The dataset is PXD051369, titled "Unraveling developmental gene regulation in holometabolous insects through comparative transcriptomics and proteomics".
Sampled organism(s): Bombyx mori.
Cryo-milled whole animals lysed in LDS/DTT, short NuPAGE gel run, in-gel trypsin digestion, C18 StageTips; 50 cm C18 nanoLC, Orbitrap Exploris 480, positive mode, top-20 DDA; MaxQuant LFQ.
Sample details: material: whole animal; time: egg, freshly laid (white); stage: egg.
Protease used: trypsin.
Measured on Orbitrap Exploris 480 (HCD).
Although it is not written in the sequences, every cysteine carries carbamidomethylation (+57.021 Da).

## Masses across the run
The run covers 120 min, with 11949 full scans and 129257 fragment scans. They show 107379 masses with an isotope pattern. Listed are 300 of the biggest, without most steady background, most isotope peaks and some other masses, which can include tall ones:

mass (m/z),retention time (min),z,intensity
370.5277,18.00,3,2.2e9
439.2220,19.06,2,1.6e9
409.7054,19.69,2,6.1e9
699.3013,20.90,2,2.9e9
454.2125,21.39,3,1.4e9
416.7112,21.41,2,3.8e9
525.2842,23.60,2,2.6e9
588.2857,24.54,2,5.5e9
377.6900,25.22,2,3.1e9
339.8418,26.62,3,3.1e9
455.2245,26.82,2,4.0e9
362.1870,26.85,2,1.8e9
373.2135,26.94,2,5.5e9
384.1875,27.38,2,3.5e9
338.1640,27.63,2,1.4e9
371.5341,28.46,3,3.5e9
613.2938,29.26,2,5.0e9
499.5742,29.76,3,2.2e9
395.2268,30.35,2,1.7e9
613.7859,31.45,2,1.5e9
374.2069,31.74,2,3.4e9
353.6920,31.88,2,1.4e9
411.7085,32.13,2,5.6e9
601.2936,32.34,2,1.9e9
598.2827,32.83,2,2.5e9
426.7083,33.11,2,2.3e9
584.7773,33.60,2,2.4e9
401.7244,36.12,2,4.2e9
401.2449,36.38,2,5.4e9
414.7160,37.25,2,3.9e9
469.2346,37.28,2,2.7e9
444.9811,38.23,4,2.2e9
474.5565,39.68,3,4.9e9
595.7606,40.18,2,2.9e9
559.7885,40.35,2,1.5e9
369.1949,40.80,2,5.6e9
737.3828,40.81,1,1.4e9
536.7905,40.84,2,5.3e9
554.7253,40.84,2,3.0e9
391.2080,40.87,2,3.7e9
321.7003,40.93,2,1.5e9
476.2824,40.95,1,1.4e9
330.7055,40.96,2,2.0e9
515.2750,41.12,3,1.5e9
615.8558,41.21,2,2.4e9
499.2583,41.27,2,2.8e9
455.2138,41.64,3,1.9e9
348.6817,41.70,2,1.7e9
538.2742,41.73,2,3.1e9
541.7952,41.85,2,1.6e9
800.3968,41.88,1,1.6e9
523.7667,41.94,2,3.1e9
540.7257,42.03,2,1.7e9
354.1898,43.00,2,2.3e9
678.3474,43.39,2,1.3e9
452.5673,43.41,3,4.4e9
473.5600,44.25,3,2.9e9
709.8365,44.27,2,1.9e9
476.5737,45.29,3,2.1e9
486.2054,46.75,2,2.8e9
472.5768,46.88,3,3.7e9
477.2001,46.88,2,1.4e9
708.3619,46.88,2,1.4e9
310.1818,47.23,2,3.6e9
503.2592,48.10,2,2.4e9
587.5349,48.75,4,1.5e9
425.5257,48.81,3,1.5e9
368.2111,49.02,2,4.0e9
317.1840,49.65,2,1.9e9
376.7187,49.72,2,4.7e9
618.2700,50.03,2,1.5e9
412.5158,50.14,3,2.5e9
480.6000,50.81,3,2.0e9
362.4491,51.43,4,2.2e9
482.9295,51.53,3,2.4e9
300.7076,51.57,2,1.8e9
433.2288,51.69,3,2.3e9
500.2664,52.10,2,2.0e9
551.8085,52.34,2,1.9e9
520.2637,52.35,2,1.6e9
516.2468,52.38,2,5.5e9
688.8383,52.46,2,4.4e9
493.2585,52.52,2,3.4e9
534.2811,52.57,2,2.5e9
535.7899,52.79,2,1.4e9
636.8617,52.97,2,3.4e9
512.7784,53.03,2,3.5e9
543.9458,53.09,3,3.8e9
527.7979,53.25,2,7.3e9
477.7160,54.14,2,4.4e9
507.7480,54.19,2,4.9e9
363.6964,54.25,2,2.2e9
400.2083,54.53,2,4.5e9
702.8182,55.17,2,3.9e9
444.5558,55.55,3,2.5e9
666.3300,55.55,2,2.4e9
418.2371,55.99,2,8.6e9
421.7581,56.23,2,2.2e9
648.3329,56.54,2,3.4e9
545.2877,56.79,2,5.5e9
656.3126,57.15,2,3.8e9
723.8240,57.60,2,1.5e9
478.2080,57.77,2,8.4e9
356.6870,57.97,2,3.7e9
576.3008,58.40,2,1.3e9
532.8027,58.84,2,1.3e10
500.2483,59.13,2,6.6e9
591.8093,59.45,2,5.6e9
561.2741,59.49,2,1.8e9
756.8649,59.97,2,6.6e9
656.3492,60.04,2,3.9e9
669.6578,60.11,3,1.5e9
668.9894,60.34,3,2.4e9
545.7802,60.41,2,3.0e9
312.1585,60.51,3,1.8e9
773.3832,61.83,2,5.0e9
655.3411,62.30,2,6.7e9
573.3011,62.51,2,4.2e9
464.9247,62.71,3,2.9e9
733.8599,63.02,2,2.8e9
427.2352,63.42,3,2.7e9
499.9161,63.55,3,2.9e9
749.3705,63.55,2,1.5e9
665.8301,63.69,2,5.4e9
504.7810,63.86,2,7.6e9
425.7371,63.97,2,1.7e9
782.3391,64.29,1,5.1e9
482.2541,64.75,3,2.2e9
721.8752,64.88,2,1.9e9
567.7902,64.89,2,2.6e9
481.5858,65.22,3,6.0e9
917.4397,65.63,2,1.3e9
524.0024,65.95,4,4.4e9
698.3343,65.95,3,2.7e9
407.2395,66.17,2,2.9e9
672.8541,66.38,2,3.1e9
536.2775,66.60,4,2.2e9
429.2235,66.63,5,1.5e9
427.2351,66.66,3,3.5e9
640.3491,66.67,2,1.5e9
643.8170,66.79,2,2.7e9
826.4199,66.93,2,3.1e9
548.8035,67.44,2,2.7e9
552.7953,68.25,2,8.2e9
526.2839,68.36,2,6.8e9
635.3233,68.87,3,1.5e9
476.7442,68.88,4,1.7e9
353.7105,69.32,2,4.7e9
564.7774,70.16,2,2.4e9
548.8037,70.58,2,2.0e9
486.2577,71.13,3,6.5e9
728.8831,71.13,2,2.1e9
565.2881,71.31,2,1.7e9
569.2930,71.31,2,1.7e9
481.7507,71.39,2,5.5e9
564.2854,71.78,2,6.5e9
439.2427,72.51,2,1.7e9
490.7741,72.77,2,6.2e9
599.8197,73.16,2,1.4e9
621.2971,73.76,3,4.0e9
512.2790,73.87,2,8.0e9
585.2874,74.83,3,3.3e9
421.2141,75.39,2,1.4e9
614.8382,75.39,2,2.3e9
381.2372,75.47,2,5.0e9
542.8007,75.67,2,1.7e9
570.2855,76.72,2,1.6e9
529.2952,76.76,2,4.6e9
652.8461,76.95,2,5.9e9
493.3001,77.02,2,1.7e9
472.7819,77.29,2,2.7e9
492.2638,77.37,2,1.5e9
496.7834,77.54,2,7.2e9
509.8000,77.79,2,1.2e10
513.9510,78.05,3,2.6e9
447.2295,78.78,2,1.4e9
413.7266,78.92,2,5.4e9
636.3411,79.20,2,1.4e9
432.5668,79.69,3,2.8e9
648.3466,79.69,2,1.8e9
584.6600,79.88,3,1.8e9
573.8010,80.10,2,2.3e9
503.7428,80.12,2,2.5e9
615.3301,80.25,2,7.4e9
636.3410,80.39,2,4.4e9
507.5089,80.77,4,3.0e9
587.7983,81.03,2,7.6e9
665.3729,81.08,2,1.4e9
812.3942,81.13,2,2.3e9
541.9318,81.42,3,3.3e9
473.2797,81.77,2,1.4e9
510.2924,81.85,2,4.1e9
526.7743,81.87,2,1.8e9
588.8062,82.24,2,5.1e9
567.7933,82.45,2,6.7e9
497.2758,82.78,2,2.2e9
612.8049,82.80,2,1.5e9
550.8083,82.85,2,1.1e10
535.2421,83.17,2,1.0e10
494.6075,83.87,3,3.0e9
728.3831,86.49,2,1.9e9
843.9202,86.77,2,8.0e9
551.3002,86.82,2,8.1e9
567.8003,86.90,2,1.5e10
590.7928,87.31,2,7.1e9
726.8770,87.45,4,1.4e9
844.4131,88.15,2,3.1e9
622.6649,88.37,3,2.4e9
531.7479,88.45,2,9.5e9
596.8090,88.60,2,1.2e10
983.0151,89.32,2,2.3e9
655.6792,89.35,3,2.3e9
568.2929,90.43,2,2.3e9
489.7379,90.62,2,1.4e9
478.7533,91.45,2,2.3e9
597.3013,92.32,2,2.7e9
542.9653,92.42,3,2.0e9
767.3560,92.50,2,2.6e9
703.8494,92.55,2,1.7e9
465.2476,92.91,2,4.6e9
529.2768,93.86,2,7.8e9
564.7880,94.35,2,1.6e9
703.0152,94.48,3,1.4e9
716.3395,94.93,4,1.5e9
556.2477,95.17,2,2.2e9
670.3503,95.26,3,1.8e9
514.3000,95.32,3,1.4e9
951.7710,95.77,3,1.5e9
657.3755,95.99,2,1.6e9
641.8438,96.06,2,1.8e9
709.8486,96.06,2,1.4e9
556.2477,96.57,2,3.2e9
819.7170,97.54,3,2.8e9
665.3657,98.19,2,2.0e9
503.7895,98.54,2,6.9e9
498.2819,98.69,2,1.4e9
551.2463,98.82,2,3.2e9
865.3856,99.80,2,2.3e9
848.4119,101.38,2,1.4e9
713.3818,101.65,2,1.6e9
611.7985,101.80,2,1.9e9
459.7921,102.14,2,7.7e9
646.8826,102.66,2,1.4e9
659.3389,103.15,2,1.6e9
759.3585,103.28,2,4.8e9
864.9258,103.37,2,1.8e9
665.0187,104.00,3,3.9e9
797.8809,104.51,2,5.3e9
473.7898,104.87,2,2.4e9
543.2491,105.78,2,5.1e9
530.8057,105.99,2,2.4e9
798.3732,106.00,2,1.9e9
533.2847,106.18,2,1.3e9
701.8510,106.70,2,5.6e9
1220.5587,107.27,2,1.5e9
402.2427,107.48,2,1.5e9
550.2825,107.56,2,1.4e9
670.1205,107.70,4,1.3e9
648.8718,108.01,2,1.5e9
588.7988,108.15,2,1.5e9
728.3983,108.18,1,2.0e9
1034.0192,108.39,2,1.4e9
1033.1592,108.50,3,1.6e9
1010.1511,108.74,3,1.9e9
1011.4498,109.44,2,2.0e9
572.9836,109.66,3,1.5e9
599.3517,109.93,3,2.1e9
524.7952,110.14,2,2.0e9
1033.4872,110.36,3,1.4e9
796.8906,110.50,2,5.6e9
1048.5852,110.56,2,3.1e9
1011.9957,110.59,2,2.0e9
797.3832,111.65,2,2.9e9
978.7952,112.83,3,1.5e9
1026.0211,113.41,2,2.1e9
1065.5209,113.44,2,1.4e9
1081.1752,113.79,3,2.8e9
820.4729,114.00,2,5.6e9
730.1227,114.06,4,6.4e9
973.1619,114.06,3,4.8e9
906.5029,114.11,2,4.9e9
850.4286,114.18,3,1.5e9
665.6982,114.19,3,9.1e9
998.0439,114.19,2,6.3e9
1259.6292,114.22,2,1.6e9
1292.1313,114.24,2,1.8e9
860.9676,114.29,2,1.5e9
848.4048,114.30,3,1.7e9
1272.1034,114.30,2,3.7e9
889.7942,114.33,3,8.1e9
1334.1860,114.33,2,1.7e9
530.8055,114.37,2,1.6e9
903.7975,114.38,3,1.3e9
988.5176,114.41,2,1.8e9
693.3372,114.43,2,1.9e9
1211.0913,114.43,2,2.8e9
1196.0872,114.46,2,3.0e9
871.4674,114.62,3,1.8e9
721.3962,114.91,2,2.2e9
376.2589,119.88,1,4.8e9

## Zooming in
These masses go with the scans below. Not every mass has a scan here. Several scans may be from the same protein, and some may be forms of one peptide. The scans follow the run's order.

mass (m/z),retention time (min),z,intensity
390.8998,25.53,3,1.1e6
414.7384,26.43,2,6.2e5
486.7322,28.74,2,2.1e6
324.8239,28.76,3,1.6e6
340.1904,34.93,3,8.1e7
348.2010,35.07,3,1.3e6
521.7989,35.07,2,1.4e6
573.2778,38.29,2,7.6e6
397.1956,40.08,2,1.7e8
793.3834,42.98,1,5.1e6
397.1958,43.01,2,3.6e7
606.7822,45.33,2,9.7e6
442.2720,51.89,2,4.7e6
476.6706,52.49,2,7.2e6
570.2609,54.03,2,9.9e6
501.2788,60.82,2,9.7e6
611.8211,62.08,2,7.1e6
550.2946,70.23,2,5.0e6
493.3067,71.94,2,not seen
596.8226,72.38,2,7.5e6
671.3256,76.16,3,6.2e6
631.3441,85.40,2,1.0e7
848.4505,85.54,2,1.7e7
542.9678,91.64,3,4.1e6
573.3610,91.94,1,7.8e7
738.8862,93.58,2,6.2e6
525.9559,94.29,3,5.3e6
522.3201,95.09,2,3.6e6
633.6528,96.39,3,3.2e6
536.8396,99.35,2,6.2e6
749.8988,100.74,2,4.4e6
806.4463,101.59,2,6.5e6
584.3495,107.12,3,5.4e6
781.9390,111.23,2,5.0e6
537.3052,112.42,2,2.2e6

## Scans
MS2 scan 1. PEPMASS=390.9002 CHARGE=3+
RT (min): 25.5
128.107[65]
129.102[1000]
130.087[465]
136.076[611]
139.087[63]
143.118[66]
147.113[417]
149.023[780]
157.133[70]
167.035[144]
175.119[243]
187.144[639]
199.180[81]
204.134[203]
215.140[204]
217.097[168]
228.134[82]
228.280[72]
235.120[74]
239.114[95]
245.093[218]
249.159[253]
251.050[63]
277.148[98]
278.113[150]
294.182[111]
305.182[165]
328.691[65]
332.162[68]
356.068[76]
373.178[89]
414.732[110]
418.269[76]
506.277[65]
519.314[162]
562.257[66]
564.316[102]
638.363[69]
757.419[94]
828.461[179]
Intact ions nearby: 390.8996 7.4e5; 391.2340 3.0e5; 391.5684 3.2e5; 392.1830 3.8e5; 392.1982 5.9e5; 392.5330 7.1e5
Peak identities:
  129.102 y1-H2O
  130.087 y1-NH3
  147.113 y1
  249.159 b5-H2O 2+
  204.134 y2
  828.461 y8
  305.182 y3
  519.314 y5
  414.732 y8 2+
  757.419 y7
  418.269 y4
  638.363 y6-H2O
  328.691 y6 2+
Proposed sequence: KTLATHTLTGK - 0.99
Protein: BEN domain-containing protein (A0A8R2R8M1)

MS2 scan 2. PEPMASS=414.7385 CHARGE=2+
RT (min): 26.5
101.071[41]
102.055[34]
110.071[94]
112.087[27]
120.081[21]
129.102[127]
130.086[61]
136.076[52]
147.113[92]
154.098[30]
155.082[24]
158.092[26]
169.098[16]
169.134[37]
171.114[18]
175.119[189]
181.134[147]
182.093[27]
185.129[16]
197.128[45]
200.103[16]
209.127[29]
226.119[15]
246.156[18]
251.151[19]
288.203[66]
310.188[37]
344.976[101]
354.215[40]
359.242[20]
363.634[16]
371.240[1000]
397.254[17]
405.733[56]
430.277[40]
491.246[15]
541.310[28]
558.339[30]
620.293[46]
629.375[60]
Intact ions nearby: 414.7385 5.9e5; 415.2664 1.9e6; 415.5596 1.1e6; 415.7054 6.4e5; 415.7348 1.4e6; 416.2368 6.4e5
Peak identities:
  175.119 y1
  629.375 y6
  405.733 precursor-H2O 2+
  101.071 a1
  430.277 y4
  558.339 y5
  541.310 y5-NH3
  112.087 imm R-NH3
  182.093 b2-H2O
  158.092 y1-NH3
  359.242 y3
  246.156 y2
  200.103 b2
Proposed sequence: QAAQALAR - 0.99
Protein: Protein unc-45 homolog B (A0A8R2AMH2)

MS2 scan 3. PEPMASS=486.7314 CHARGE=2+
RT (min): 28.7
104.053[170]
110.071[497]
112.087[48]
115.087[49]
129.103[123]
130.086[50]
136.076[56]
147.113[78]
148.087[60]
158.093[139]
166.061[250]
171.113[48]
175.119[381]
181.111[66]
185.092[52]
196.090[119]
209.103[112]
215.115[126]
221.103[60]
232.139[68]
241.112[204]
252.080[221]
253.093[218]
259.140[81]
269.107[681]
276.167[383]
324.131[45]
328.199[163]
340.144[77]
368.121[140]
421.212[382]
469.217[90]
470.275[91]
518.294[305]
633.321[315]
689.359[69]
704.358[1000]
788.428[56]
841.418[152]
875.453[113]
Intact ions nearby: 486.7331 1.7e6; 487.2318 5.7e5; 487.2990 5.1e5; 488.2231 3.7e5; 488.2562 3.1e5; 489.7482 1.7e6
Peak identities:
  704.358 y6
  269.107 b2
  110.071 imm H
  276.167 y2
  421.212 y7 2+
  175.119 y1
  633.321 y5
  518.294 y4
  241.112 a2
  104.053 imm M
  841.418 y7
  158.093 y1-NH3
  209.103 internal-HA
  259.140 y2-NH3
  340.144 b3
  112.087 imm R-NH3
  324.131 internal-HAD
Proposed sequence: MHADIETR - 0.99
Protein: Alpha-2-macroglobulin receptor-associated protein (A0A8R2AG89)

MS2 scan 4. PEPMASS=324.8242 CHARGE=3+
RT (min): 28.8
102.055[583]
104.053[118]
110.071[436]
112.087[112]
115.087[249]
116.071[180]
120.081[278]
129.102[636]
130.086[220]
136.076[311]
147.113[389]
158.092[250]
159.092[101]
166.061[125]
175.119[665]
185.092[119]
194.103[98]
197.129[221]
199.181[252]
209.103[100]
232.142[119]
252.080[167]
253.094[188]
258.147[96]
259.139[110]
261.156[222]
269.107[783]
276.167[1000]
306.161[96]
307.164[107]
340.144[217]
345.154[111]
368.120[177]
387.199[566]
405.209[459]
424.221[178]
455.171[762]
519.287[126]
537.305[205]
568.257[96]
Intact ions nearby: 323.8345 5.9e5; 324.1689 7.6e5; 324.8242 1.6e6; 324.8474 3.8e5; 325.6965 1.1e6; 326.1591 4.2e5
The same neutral mass as scan 3, at another charge and at about the same time. Recurring here: that scan's b2, b3, y1 and y2.
Peak identities:
  276.167 y2
  269.107 b2
  455.171 b4
  175.119 y1
  102.055 imm E
  387.199 y3-H2O
  405.209 y3
  110.071 imm H
  158.092 y1-NH3
  340.144 b3
  104.053 imm M
  112.087 imm R-NH3
  259.139 y2-NH3
  209.103 internal-HA
  194.103 y3-H2O 2+
  568.257 b5
Proposed sequence: MHADIETR - 0.99
Protein: Alpha-2-macroglobulin receptor-associated protein (A0A8R2AG89)

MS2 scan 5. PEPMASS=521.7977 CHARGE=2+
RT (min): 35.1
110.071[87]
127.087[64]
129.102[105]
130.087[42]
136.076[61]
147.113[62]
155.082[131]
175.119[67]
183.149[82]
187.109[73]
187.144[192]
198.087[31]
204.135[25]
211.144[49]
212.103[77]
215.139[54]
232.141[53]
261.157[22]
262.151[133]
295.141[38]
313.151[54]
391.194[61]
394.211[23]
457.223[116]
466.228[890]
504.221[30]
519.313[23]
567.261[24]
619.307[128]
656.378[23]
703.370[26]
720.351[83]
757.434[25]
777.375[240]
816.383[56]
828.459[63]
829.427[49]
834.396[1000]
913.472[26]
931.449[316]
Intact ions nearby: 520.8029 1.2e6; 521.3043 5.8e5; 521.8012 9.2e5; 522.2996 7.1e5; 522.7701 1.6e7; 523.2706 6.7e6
Compared with scan 1, the neutral mass is about 128.10 Da lighter. The peaks in common include that scan's y1, y2, y5 and y8.
Peak identities:
  187.144 a2
  129.102 y1-H2O
  110.071 imm H
  187.109 y2-NH3
  828.459 y8
  147.113 y1
  215.139 b2
  130.087 y1-NH3
  204.135 y2
  656.378 y6
  519.313 y5
Proposed sequence: TLATHTLTGK - 0.90
Protein: BEN domain-containing protein (A0A8R2R8M1)
Probable co-eluting peptide: IPGGTVEESR, charge 2, m/z 522.77; its peaks: y1 175.119, b2 211.144, y2 262.151, y3 391.194, y5 619.307, y6 720.351, y7 777.375, y8 834.396, y9 931.449

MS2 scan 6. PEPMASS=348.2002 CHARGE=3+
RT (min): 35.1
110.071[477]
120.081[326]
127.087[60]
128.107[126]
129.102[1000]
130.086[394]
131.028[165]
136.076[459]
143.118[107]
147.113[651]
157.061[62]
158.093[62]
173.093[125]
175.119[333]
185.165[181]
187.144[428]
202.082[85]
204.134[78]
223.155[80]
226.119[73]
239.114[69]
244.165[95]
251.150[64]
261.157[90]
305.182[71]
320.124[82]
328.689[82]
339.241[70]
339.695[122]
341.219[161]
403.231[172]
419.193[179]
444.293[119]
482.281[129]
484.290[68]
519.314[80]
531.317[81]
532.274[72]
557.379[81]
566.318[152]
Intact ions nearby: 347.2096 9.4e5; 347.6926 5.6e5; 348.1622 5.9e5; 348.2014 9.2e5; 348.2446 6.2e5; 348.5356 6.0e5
Same neutral mass as scan 5, at another charge and at about the same time. Recurring here: that scan's y1, y2 and y5.
Peak identities:
  129.102 y1-H2O
  147.113 y1
  110.071 imm H
  187.144 a2
  130.086 y1-NH3
  328.689 y6 2+
  519.314 y5
  204.134 y2
  305.182 y3
Proposed sequence: TLATHTLTGK - 0.99
Protein: BEN domain-containing protein (A0A8R2R8M1)

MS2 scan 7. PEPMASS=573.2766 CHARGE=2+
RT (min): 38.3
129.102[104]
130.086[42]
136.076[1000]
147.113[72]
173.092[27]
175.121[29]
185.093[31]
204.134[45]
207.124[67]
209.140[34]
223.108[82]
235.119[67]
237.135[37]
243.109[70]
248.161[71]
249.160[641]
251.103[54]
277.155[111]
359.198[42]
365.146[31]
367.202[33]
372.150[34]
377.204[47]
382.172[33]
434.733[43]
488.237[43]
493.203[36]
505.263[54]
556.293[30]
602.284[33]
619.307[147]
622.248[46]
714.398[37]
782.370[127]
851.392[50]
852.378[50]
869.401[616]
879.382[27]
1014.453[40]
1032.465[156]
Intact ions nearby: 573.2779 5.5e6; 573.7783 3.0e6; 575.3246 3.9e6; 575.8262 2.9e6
Peak identities:
  136.076 imm Y
  249.160 a2
  869.401 y7
  1032.465 y8
  619.307 y5
  782.370 y6
  277.155 b2
  129.102 y1-H2O
  223.108 internal-YS-CO
  147.113 y1
  248.161 y2
  243.109 internal-NQ
  251.103 internal-YS
  505.263 y4
  851.392 y7-H2O
  852.378 y7-NH3
  377.204 y3
  488.237 y4-NH3
  130.086 y1-NH3
  1014.453 y8-H2O
  493.203 internal-SYNQ
  372.150 internal-NQE
  602.284 y5-NH3
  365.146 internal-SYN
Proposed sequence: LYSYNQETK - 0.99
Protein: Chymotrypsin inhibitor SCI-III (P07481)

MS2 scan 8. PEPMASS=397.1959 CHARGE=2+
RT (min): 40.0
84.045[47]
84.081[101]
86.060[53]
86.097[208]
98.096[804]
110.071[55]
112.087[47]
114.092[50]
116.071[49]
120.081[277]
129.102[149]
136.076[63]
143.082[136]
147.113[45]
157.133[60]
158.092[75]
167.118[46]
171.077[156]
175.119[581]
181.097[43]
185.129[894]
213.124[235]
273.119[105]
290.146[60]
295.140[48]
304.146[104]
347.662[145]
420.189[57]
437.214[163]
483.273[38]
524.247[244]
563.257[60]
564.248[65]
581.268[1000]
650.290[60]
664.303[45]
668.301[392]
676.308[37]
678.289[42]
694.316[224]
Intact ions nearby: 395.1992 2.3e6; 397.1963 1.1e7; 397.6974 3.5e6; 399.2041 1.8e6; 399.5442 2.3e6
Peak identities:
  175.119 y1
  120.081 imm F
  524.247 y4
  437.214 y3
  158.092 y1-NH3
  420.189 y3-NH3
  112.087 imm R-NH3
  181.097 b2-H2O
Proposed sequence: TPASDFR - 0.75 / TPASFDR - 0.15
Protein: Disintegrin and metalloproteinase domain-containing protein 12 (A0A8R2R9E9), if the peptide is right

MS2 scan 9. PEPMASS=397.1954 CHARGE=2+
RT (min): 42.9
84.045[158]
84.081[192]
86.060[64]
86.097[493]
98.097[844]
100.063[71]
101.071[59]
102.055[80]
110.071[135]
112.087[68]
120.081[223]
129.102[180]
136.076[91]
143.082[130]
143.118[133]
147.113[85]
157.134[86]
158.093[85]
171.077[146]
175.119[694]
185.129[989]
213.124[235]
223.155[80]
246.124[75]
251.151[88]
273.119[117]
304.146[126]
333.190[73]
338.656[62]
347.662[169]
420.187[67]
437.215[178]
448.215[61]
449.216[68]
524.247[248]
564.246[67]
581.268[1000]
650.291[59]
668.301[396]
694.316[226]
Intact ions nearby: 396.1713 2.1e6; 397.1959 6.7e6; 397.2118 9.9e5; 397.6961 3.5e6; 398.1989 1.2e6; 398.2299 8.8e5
Peak identities:
  175.119 y1
  524.247 y4
  120.081 imm F
  437.215 y3
  158.093 y1-NH3
  112.087 imm R-NH3
  420.187 y3-NH3
Proposed sequence: TPASDFR - 0.90
Protein: Disintegrin and metalloproteinase domain-containing protein 12 (A0A8R2R9E9)

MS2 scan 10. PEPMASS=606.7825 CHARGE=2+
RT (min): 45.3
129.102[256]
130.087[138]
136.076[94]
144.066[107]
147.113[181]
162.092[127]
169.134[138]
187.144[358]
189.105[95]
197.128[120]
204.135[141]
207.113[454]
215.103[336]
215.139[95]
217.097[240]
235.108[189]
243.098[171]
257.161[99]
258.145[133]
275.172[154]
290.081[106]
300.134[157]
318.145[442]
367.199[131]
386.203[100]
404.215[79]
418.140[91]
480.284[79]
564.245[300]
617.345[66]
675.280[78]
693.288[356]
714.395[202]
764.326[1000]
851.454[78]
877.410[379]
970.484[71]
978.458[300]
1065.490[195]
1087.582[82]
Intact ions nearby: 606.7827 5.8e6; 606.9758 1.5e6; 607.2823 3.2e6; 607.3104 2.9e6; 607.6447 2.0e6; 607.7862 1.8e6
Peak identities:
  764.326 y6
  207.113 a2
  318.145 b3-H2O
  877.410 y7
  187.144 internal-TL-CO
  693.288 y5
  564.245 y4
  978.458 y8
  129.102 y1-H2O
  217.097 b2-H2O
  1065.490 y9
  235.108 b2
  147.113 y1
  275.172 y2
  130.087 y1-NH3
  258.145 y2-NH3
  197.128 internal-TL-H2O
  290.081 internal-EC
  386.203 y3-H2O
  257.161 y2-H2O
  215.139 internal-TL
  418.140 internal-CEQ
  404.215 y3
  675.280 y5-H2O
Proposed sequence: FSTLAECEQK - 0.99
Protein: Chymotrypsin inhibitor SCI-III (P07481)

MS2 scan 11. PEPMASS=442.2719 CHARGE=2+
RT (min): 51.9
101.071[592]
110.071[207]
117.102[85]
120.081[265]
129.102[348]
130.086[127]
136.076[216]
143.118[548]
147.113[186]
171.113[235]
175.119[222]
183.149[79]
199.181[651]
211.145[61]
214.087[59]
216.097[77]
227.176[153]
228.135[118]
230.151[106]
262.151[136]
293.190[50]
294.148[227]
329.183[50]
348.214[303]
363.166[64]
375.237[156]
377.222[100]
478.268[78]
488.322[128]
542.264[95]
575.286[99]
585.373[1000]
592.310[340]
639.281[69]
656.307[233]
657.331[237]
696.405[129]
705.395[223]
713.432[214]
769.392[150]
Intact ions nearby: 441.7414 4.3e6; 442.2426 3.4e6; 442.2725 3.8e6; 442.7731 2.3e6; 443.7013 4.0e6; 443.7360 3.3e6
Peak identities:
  585.373 y5
  101.071 imm Q
  143.118 a2
  348.214 y6-H2O 2+
  171.113 b2
  175.119 y1
  713.432 y6
  375.237 y3
  262.151 y2
  696.405 y6-NH3
  488.322 y4
  293.190 y5 2+
Proposed sequence: AVQPILSR - 0.99
Protein: Protein unc-45 homolog B (A0A8R2AMH2)

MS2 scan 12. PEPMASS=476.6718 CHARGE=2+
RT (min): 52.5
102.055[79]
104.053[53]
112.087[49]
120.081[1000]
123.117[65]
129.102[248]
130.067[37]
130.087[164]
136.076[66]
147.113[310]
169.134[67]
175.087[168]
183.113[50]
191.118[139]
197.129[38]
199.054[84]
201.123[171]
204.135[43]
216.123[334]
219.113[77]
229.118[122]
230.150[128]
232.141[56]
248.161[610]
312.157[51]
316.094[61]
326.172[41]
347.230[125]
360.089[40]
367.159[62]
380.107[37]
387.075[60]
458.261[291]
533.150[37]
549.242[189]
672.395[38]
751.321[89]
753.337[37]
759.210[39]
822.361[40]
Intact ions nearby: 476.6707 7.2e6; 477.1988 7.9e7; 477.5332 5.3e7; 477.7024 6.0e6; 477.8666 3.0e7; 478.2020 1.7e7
Peak identities: no assignments
Proposed sequence: unknown

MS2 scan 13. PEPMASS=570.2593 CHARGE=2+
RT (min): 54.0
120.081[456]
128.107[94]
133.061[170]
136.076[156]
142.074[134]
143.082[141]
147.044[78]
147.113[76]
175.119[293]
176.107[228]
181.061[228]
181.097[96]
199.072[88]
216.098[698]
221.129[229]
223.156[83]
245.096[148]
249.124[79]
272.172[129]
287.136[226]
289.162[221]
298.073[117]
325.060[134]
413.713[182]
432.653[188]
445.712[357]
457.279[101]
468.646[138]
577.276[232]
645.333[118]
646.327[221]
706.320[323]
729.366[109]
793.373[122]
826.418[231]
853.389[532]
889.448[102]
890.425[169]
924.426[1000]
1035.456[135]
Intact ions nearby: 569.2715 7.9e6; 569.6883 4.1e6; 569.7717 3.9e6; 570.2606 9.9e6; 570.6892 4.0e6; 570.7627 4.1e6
Peak identities:
  924.426 y7
  216.098 b2
  853.389 y6
  120.081 imm F
  706.320 y5
  175.119 y1
  577.276 y4
  287.136 b3
  1035.456 y8-NH3
  199.072 b2-NH3
Proposed sequence: SQAFECLER - 0.99
Protein: Protein unc-45 homolog B (A0A8R2AMH2)

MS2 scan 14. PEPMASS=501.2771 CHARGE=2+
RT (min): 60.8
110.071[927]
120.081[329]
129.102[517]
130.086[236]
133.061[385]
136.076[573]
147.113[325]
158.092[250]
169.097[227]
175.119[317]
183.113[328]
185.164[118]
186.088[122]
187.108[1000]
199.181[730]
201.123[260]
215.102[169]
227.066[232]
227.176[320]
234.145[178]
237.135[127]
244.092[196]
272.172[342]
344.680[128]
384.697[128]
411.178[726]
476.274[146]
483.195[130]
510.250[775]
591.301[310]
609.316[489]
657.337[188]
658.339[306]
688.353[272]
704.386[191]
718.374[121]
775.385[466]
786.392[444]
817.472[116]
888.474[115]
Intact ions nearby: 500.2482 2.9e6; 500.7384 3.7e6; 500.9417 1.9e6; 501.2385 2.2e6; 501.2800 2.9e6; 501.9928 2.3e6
Peak identities:
  199.181 a2
  129.102 y1-H2O
  775.385 y7
  147.113 y1
  227.176 b2
  591.301 y5
  688.353 y6
  130.086 y1-NH3
  234.145 y2
  476.274 y4
  344.680 y6 2+
  888.474 y8
Proposed sequence: LLSPDLESK - 0.90
Protein: Protein unc-45 homolog B (A0A8R2AMH2)

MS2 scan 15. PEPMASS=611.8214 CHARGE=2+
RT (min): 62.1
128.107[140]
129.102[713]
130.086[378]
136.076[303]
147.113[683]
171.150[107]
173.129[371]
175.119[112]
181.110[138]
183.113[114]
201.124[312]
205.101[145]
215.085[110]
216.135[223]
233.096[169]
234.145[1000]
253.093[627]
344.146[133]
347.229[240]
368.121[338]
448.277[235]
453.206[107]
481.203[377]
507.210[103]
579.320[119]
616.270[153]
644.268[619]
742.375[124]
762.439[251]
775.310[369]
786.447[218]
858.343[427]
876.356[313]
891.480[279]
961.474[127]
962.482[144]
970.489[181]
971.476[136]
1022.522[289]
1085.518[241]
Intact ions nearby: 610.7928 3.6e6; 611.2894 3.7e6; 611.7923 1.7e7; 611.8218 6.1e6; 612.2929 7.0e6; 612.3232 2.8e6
Peak identities:
  129.102 y1-H2O
  147.113 y1
  130.086 y1-NH3
  173.129 a2
  201.124 b2
  1022.522 y9
  891.480 y8
  762.439 y7
  183.113 b2-H2O
Proposed sequence: VTMETNSSLLK - 0.90
Protein: Poor Imd response upon knock-in (A0A8R1WIM9)

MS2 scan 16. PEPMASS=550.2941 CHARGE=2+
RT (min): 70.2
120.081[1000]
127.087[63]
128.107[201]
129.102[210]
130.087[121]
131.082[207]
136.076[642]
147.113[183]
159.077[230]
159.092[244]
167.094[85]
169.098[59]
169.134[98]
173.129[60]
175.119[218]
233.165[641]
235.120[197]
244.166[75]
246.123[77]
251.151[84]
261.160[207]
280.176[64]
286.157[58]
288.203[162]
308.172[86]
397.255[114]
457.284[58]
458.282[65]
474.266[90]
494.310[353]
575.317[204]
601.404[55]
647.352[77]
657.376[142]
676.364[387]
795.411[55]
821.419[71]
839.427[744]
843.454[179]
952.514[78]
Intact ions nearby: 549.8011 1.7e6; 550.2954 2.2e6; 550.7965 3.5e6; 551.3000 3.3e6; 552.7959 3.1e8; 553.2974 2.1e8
Peak identities:
  120.081 imm F
  839.427 y7
  136.076 imm Y
  233.165 a2
  676.364 y6
  159.077 internal-TG
  175.119 y1
  131.082 internal-TG-CO
  261.160 b2
  575.317 y5
  288.203 y2
  474.266 y4
  952.514 y8
  821.419 y7-H2O
Proposed sequence: FLYTTGEIR - 0.99
Protein: Nuclear pore complex protein Nup88 (A0A8R2QYQ0)

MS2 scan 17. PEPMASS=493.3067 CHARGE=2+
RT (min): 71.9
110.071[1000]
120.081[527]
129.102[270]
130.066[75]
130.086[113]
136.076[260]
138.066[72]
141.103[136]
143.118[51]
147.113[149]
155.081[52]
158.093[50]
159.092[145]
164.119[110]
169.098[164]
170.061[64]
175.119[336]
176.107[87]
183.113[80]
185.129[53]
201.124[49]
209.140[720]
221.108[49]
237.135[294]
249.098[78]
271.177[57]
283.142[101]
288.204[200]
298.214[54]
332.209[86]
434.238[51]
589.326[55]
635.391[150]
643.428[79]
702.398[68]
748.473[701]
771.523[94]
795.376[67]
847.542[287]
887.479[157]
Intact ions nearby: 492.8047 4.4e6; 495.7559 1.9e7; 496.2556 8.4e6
Peak identities:
  110.071 imm H
  209.140 a2
  748.473 y6
  175.119 y1
  237.135 b2
  847.542 y7
  136.076 imm Y
  288.204 y2
  635.391 y5
  332.209 b3-H2O
  271.177 y2-NH3
  298.214 internal-LAL
  185.129 internal-LA
  434.238 y3-NH3
  158.093 y1-NH3
Proposed sequence: HVLALYLR at M+1 - 0.99
Protein: BEN domain-containing protein (A0A8R2R8M1)

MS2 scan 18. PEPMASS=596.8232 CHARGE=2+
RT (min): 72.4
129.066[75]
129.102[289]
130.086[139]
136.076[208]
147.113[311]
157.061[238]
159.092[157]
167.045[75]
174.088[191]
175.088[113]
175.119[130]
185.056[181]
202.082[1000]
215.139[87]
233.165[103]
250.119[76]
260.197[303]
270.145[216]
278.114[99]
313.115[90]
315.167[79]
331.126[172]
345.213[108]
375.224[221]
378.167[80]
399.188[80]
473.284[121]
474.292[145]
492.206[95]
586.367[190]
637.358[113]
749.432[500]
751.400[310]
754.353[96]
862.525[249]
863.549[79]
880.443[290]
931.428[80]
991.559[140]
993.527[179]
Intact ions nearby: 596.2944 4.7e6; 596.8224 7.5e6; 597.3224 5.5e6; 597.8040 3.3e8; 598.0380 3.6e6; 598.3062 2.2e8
Peak identities:
  202.082 b2
  749.432 y6
  136.076 imm Y
  174.088 a2
  586.367 y5
  185.056 b2-NH3
  331.126 b3
  991.559 y8
  175.119 y1
  473.284 y4
  313.115 b3-H2O
Proposed sequence: NSEIYINAIR - 0.90
Protein: Protein unc-45 homolog B (A0A8R2AMH2)
Probable co-eluting peptide: SNLENYVDIK, charge 2, m/z 597.80; its peaks: y1 147.113, y2 260.197, b3 315.167, y3 375.224, y4 474.292, y5 637.358, y6 751.400, y7 880.443, y8 993.527

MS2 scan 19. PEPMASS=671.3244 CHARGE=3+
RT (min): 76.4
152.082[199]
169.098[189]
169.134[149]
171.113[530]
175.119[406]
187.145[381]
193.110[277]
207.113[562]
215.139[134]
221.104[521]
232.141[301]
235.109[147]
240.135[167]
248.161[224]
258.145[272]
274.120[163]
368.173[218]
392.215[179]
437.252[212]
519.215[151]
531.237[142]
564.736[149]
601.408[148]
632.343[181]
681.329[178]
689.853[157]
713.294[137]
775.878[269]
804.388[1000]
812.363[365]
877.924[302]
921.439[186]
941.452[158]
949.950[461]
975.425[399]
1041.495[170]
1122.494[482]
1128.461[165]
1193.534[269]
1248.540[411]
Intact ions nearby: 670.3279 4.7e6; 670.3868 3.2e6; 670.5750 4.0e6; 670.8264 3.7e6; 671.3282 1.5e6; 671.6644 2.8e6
Peak identities:
  804.388 y16 2+
  171.113 b2
  949.950 y19 2+
  877.924 y17 2+
  258.145 b3
  775.878 y15 2+
  248.161 y2
  921.439 y18 2+
  632.343 y12 2+
  392.215 y4
  240.135 b3-H2O
  689.853 y13 2+
Proposed sequence: IGSFGGDDASIRPFAEGSTK - 0.90
Protein: Protein unc-45 homolog B (A0A8R2AMH2)

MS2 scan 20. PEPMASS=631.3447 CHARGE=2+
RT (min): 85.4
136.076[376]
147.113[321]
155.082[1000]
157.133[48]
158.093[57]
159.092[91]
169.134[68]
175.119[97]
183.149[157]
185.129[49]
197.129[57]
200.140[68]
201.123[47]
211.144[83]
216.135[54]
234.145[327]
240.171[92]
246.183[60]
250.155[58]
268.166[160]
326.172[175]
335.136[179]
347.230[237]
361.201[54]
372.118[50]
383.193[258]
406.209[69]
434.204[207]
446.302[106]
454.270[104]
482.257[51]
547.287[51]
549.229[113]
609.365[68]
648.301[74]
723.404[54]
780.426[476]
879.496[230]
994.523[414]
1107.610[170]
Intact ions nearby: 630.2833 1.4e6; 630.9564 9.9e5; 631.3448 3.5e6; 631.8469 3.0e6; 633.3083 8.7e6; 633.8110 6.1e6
Peak identities:
  155.082 b2
  780.426 y7
  994.523 y9
  136.076 imm Y
  234.145 y2
  147.113 y1
  383.193 b4
  347.230 y3
  879.496 y8
  434.204 internal-VGNY
  335.136 internal-GNY
  326.172 internal-PLD
  1107.610 y10
  268.166 b3
  183.149 internal-PL-CO
  446.302 y4
  454.270 a5
  240.171 a3
  211.144 internal-PL
  609.365 y5
  250.155 b3-H2O
  723.404 y6
  216.135 y2-H2O
  482.257 b5
  201.123 internal-IS
Proposed sequence: GPLDVGNYVISK - 0.99
Protein: Protein unc-45 homolog B (A0A8R2AMH2)

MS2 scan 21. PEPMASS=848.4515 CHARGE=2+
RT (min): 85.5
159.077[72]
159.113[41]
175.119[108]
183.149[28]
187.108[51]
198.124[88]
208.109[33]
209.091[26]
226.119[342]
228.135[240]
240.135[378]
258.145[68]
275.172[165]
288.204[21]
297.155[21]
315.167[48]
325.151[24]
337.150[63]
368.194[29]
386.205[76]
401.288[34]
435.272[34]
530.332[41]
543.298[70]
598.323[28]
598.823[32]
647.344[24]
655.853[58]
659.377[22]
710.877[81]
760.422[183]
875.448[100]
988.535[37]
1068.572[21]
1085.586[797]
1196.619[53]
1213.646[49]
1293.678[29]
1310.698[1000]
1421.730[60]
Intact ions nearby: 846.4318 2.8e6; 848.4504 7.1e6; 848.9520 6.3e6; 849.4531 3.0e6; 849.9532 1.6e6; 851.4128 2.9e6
Peak identities:
  1310.698 y11
  1085.586 y9
  240.135 b3-H2O
  226.119 internal-QP
  228.135 internal-VQ
  760.422 y6
  175.119 y1
  875.448 y7
  198.124 internal-QP-CO
  710.877 y12-H2O 2+
  386.205 b4
  159.077 b2
  543.298 y9 2+
  258.145 b3
  1421.730 y12-NH3
  655.853 y11 2+
  1196.619 y10-NH3
  187.108 internal-SV
  1213.646 y10
  315.167 internal-SVQ
  159.113 internal-SV-CO
  530.332 y4
  988.535 y8
  401.288 y3
  598.823 y10-H2O 2+ isotope
  1293.678 y11-NH3
  368.194 b4-H2O
  598.323 y10-H2O 2+
  647.344 y11-NH3 2+
  659.377 y5
  297.155 internal-SVQ-H2O
  288.204 y2
Proposed sequence: ASVQPQPLDTEELIR - 0.75

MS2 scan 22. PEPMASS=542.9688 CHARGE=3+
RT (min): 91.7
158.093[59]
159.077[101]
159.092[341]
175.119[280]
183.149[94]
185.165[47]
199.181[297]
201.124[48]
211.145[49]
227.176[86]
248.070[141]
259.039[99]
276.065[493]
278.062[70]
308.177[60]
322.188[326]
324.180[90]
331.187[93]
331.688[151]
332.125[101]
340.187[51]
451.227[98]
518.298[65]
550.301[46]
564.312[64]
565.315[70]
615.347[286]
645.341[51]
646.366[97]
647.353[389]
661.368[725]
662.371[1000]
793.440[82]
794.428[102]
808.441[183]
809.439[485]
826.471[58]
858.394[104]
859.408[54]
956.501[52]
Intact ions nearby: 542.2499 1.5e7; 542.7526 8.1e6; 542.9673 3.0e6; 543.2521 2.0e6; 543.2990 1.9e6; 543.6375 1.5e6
Peak identities:
  809.439 b7-NH3
  159.092 imm W
  615.347 y5
  175.119 y1
  518.298 y4
  308.177 y5 2+
  158.093 y1-NH3
  826.471 b7
Proposed sequence: KLLDVEQWPETLR - 0.65
Protein: Protein unc-45 homolog B (A0A8R2AMH2), if the peptide is right

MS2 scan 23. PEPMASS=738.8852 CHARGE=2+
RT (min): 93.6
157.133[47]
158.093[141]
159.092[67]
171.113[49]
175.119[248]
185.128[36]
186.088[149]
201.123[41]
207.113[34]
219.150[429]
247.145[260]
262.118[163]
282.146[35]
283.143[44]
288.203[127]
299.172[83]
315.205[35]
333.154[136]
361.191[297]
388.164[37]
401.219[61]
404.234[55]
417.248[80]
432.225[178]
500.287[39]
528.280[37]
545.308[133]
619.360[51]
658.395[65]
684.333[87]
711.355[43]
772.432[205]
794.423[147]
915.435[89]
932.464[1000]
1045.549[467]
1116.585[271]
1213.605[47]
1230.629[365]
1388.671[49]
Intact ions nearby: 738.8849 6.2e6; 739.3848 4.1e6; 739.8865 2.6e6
Peak identities:
  932.464 b8
  1045.549 y8
  219.150 a2
  1230.629 y10
  361.191 b3
  1116.585 y9
  247.145 b2
  175.119 y1
  772.432 y6
  432.225 b4
  262.118 internal-FN
  186.088 internal-NA
  158.093 y1-NH3
  333.154 internal-FNA
  545.308 b5
  288.203 y2
  915.435 b8-NH3
  299.172 internal-NAI
  417.248 y3
  658.395 y5
  157.133 internal-AI-CO
  1213.605 y10-NH3
  528.280 b5-NH3
  388.164 internal-ICN
  185.128 internal-AI
Proposed sequence: VFNAICNLQELR - 0.99
Protein: Protein unc-45 homolog B (A0A8R2AMH2)

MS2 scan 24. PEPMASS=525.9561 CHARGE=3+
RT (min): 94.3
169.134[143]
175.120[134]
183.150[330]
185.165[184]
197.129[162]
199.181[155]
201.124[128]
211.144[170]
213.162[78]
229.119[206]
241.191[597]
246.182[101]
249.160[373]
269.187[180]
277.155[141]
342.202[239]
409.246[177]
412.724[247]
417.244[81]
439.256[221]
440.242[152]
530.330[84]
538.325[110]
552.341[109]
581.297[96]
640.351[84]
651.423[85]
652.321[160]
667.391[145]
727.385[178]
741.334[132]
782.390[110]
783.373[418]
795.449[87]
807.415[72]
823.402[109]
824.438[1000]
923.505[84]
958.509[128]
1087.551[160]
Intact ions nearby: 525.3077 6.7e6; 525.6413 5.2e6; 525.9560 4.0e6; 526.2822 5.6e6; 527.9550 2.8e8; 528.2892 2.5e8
Peak identities:
  249.160 a2
  1087.551 y8
  667.391 y5
  277.155 b2
  175.120 y1
  958.509 y7
  795.449 y6
  530.330 y4
  417.244 y3
Proposed sequence: LYLVEYQHLLER - 0.99
Protein: BEN domain-containing protein (A0A8R2R8M1)
Probable co-eluting peptide: VPILDIVPSSIHQR, charge 3, m/z 525.31; its peaks: b2 197.129, b5 538.325, y5 640.351, y6 727.385, y7 824.438, y8 923.505

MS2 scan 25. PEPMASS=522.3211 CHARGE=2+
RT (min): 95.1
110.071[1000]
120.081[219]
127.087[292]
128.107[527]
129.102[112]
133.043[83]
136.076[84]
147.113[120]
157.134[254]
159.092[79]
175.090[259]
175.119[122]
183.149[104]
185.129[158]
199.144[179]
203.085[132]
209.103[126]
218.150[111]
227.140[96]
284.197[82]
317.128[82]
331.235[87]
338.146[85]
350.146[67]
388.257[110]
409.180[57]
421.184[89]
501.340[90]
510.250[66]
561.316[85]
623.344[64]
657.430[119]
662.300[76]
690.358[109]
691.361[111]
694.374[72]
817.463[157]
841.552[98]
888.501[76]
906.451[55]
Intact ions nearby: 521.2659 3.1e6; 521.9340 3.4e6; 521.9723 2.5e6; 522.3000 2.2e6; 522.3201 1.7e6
Peak identities:
  175.090 a2
  203.085 b2
  147.113 y1
  129.102 y1-H2O
  218.150 y2
  841.552 y8
  331.235 y3
Proposed sequence: AMANLLVLAK - 0.90
Protein: Protein unc-45 homolog B (A0A8R2AMH2)

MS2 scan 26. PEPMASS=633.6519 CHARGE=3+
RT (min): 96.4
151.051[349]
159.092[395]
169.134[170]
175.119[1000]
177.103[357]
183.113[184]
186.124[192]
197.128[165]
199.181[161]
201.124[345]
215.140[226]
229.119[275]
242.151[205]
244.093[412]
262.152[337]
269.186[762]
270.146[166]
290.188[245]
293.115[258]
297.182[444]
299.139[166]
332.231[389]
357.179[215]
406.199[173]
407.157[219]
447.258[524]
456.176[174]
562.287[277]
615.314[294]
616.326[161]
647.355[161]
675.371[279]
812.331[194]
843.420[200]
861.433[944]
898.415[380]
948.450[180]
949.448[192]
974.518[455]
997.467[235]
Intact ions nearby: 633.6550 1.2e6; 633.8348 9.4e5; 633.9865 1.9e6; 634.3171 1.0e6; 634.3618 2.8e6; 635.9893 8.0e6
Peak identities:
  861.433 y8
  447.258 y4
  974.518 y9
  332.231 y3
  201.124 a2
  675.371 y6
  562.287 y5
  229.119 b2
  407.157 internal-DQY
  357.179 b3
  843.420 y8-H2O
  456.176 internal-YYE
  406.199 internal-YEL
Proposed sequence: IDQYYELLGELDN[Deamidated]GKK - 0.98
Protein: Alpha-2-macroglobulin receptor-associated protein (A0A8R2AG89)

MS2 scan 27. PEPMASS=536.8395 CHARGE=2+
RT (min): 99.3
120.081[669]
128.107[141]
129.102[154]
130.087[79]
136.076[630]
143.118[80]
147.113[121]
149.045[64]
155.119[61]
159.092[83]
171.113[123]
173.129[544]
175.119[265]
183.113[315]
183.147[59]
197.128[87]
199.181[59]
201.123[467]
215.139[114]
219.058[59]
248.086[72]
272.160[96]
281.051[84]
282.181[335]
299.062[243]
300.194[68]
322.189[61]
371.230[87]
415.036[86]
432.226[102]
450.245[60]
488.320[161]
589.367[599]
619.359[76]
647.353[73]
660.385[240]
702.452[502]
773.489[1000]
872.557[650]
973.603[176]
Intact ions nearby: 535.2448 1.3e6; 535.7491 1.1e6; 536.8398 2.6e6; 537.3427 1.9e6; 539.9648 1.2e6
Peak identities:
  773.489 y7
  872.557 y8
  589.367 y5
  173.129 a2
  702.452 y6
  201.123 b2
  282.181 b3-H2O
  183.113 b2-H2O
  175.119 y1
  973.603 y9
  488.320 y4
  171.113 internal-VA
  215.139 internal-IT
  272.160 internal-TVA
  197.128 internal-IT-H2O
  371.230 b4
  143.118 internal-VA-CO
  300.194 b3
Proposed sequence: VTVAITSLLR - 0.99
Protein: Protein unc-45 homolog B (A0A8R2AMH2)

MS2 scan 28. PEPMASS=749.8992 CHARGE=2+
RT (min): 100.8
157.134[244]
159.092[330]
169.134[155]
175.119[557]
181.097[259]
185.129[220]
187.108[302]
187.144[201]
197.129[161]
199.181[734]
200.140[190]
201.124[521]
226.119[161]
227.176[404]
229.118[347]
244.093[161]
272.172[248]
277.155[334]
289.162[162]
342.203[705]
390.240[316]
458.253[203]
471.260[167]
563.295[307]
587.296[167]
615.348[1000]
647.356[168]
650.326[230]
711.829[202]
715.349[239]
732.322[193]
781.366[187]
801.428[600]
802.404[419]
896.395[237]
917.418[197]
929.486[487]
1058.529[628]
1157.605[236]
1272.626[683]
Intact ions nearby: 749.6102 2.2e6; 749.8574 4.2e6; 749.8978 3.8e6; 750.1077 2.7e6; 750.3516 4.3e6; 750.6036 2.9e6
Peak identities:
  615.348 y5
  199.181 a2
  342.203 b3
  1272.626 y10
  1058.529 y8
  801.428 y6
  175.119 y1
  201.124 internal-LD-CO
  929.486 y7
  227.176 b2
  229.118 internal-LD
  159.092 imm W
  1157.605 y9
Proposed sequence: LLDVEQWPETLR - 0.99
Protein: Protein unc-45 homolog B (A0A8R2AMH2)

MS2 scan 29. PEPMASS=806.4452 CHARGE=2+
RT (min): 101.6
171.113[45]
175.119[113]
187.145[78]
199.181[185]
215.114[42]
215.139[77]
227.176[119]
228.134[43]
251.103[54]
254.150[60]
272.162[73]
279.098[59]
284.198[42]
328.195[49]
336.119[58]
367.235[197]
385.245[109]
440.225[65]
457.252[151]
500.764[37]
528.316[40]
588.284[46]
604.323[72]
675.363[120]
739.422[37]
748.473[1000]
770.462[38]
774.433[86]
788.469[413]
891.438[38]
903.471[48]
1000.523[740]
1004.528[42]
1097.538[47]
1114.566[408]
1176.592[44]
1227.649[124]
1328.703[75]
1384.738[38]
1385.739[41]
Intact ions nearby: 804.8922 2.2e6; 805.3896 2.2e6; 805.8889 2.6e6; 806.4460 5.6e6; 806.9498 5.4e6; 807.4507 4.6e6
Peak identities:
  1000.523 y9
  1114.566 y10
  367.235 b4-H2O
  457.252 y4
  1227.649 y11
  675.363 y6
  175.119 y1
  385.245 b4
  774.433 y7
  187.145 internal-IT-CO
  215.139 internal-IT
  1328.703 y12
  272.162 internal-GIT
  604.323 y5
  440.225 y4-NH3
  254.150 internal-GIT-H2O
  903.471 y8
  1097.538 y10-NH3
  171.113 b2
  228.134 internal-IN
  284.198 b3
  500.764 y9 2+
Proposed sequence: IGITINPEVAFPGQR - 0.99
Protein: Protein unc-45 homolog B (A0A8R2AMH2)

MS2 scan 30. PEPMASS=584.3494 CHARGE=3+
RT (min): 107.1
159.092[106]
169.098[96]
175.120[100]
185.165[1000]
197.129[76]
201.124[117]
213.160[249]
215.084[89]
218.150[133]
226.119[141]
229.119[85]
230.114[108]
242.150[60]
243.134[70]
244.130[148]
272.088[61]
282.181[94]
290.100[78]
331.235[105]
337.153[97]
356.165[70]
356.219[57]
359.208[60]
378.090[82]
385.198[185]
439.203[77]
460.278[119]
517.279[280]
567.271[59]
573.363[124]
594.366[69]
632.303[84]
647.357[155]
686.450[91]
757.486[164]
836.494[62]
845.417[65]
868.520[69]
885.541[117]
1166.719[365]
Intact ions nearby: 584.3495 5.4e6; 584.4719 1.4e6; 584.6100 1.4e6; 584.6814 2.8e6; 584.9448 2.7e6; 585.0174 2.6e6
Peak identities:
  185.165 a2
  1166.719 y11
  213.160 b2
  757.486 y7
  244.130 internal-DK
  218.150 y2
  573.363 y5
  460.278 y4
  201.124 y2-NH3
  885.541 y8
  331.235 y3
  169.098 internal-PA
  282.181 internal-PAI
  686.450 y6
  229.119 internal-VE
  243.134 internal-IE
  594.366 internal-PAIQAL
  868.520 y8-NH3
  242.150 internal-IQ
  356.219 internal-LIE
Proposed sequence: LVEDKPAIQALIELAK - 0.99
Protein: Protein unc-45 homolog B (A0A8R2AMH2)

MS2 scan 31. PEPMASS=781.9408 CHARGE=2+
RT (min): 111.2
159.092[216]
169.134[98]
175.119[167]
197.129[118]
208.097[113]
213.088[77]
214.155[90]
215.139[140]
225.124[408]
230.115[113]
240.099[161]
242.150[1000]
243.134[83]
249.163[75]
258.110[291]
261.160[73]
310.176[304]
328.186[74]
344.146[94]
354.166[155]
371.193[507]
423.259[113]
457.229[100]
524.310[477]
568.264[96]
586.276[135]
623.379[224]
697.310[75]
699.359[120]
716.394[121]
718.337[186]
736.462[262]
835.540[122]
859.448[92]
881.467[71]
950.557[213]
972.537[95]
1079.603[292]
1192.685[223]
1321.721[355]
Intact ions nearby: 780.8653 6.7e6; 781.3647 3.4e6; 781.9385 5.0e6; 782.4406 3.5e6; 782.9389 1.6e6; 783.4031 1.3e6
Peak identities:
  242.150 b2
  371.193 b3
  524.310 y4
  225.124 b2-NH3
  1321.721 y11
  310.176 y2
  1079.603 y9
  258.110 internal-QE
  736.462 y6
  623.379 y5
  1192.685 y10
  950.557 y8
  240.099 internal-QE-H2O
  354.166 b3-NH3
  215.139 internal-TL
  835.540 y7
  716.394 y12-H2O 2+
  197.129 internal-TL-H2O
  230.115 internal-QE-CO
  423.259 y3
  457.229 internal-LEDV
  344.146 internal-EDV
  214.155 a2
  243.134 internal-EL
  328.186 internal-DVL
Proposed sequence: IQELEDVLVTLYK - 0.99
Protein: BEN domain-containing protein (A0A8R2R8M1)

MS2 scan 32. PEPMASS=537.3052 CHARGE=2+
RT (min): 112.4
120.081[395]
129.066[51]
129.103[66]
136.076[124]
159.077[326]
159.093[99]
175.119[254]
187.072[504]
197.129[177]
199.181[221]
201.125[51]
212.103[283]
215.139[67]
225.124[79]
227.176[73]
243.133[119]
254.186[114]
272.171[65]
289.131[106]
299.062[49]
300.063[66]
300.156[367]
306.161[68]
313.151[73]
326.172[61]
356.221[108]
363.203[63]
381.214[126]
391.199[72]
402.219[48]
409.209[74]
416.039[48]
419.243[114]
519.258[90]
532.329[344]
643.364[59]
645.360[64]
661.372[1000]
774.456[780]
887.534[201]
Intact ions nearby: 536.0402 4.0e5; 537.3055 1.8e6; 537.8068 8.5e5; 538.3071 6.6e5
Peak identities:
  661.372 y5
  774.456 y6
  187.072 b2
  300.156 b3
  532.329 y4
  159.077 a2
  175.119 y1
  199.181 internal-LI-CO
  887.534 y7
  243.133 internal-IE
  419.243 y3
  356.221 internal-LIE
  289.131 y2-NH3
  225.124 internal-IE-H2O
  227.176 internal-LI
  306.161 y2
  215.139 internal-IE-CO
  643.364 y5-H2O
  402.219 y3-NH3
Proposed sequence: DALIELIMR - 0.99
Protein: Protein unc-45 homolog B (A0A8R2AMH2)

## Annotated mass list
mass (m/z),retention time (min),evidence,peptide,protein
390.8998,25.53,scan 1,KTLATHTLTGK,BEN domain-containing protein (A0A8R2R8M1)
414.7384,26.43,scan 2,QAAQALAR,Protein unc-45 homolog B (A0A8R2AMH2)
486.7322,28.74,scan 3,MHADIETR,Alpha-2-macroglobulin receptor-associated protein (A0A8R2AG89)
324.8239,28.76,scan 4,MHADIETR,Alpha-2-macroglobulin receptor-associated protein (A0A8R2AG89)
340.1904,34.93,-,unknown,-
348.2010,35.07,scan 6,TLATHTLTGK,BEN domain-containing protein (A0A8R2R8M1)
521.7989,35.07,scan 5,TLATHTLTGK,BEN domain-containing protein (A0A8R2R8M1)
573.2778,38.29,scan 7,LYSYNQETK,Chymotrypsin inhibitor SCI-III (P07481)
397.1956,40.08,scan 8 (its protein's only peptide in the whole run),TPASDFR (uncertain),"Disintegrin and metalloproteinase domain-containing protein 12 (A0A8R2R9E9), if the peptide is right (rests on one peptide)"
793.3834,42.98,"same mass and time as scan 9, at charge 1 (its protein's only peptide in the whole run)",TPASDFR,Disintegrin and metalloproteinase domain-containing protein 12 (A0A8R2R9E9) (rests on one peptide)
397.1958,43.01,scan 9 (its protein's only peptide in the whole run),TPASDFR,Disintegrin and metalloproteinase domain-containing protein 12 (A0A8R2R9E9) (rests on one peptide)
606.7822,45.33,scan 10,FSTLAECEQK,Chymotrypsin inhibitor SCI-III (P07481)
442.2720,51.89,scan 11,AVQPILSR,Protein unc-45 homolog B (A0A8R2AMH2)
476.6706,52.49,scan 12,unknown,-
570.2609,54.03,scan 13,SQAFECLER,Protein unc-45 homolog B (A0A8R2AMH2)
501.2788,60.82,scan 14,LLSPDLESK,Protein unc-45 homolog B (A0A8R2AMH2)
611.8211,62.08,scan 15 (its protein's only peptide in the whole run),VTMETNSSLLK,Poor Imd response upon knock-in (A0A8R1WIM9) (rests on one peptide)
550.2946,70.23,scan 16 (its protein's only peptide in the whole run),FLYTTGEIR,Nuclear pore complex protein Nup88 (A0A8R2QYQ0) (rests on one peptide)
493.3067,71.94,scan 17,HVLALYLR at M+1,BEN domain-containing protein (A0A8R2R8M1)
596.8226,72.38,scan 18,NSEIYINAIR,Protein unc-45 homolog B (A0A8R2AMH2)
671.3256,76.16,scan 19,IGSFGGDDASIRPFAEGSTK,Protein unc-45 homolog B (A0A8R2AMH2)
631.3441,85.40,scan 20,GPLDVGNYVISK,Protein unc-45 homolog B (A0A8R2AMH2)
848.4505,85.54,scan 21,ASVQPQPLDTEELIR (uncertain),-
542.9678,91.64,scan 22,KLLDVEQWPETLR (uncertain),"Protein unc-45 homolog B (A0A8R2AMH2), if the peptide is right"
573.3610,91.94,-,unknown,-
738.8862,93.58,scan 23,VFNAICNLQELR,Protein unc-45 homolog B (A0A8R2AMH2)
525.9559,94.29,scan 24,LYLVEYQHLLER,BEN domain-containing protein (A0A8R2R8M1)
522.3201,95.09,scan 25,AMANLLVLAK,Protein unc-45 homolog B (A0A8R2AMH2)
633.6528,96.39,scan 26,IDQYYELLGELDN[Deamidated]GKK,Alpha-2-macroglobulin receptor-associated protein (A0A8R2AG89)
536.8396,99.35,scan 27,VTVAITSLLR,Protein unc-45 homolog B (A0A8R2AMH2)
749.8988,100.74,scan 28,LLDVEQWPETLR,Protein unc-45 homolog B (A0A8R2AMH2)
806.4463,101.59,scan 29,IGITINPEVAFPGQR,Protein unc-45 homolog B (A0A8R2AMH2)
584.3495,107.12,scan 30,LVEDKPAIQALIELAK,Protein unc-45 homolog B (A0A8R2AMH2)
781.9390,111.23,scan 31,IQELEDVLVTLYK,BEN domain-containing protein (A0A8R2R8M1)
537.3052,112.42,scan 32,DALIELIMR,Protein unc-45 homolog B (A0A8R2AMH2)

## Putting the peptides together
- Scans 1, 5, 6, 17, 24 and 31: 5 peptides of BEN domain-containing protein (A0A8R2R8M1). These scans cover residues 64-75, 82-89, 215-227 and 380-390 of its 468 residues.
- Scans 2, 11, 13, 14, 18, 19, 20, 23, 25, 27, 28, 29, 30 and 32: 14 peptides of Protein unc-45 homolog B (A0A8R2AMH2). These scans cover residues 86-94, 114-121, 160-169, 195-204, 300-308, 388-396, 399-420, 489-508, 548-563, 650-661, 687-709 and 835-846 of its 923 residues. Scan 22 may belong here too.
- Scans 3, 4 and 26: 2 peptides of Alpha-2-macroglobulin receptor-associated protein (A0A8R2AG89). These scans cover residues 201-216 and 363-370 of its 378 residues.
- Scans 7 and 10: 2 peptides of Chymotrypsin inhibitor SCI-III (P07481). These scans cover residues 26-34 and 51-60 of its 63 residues.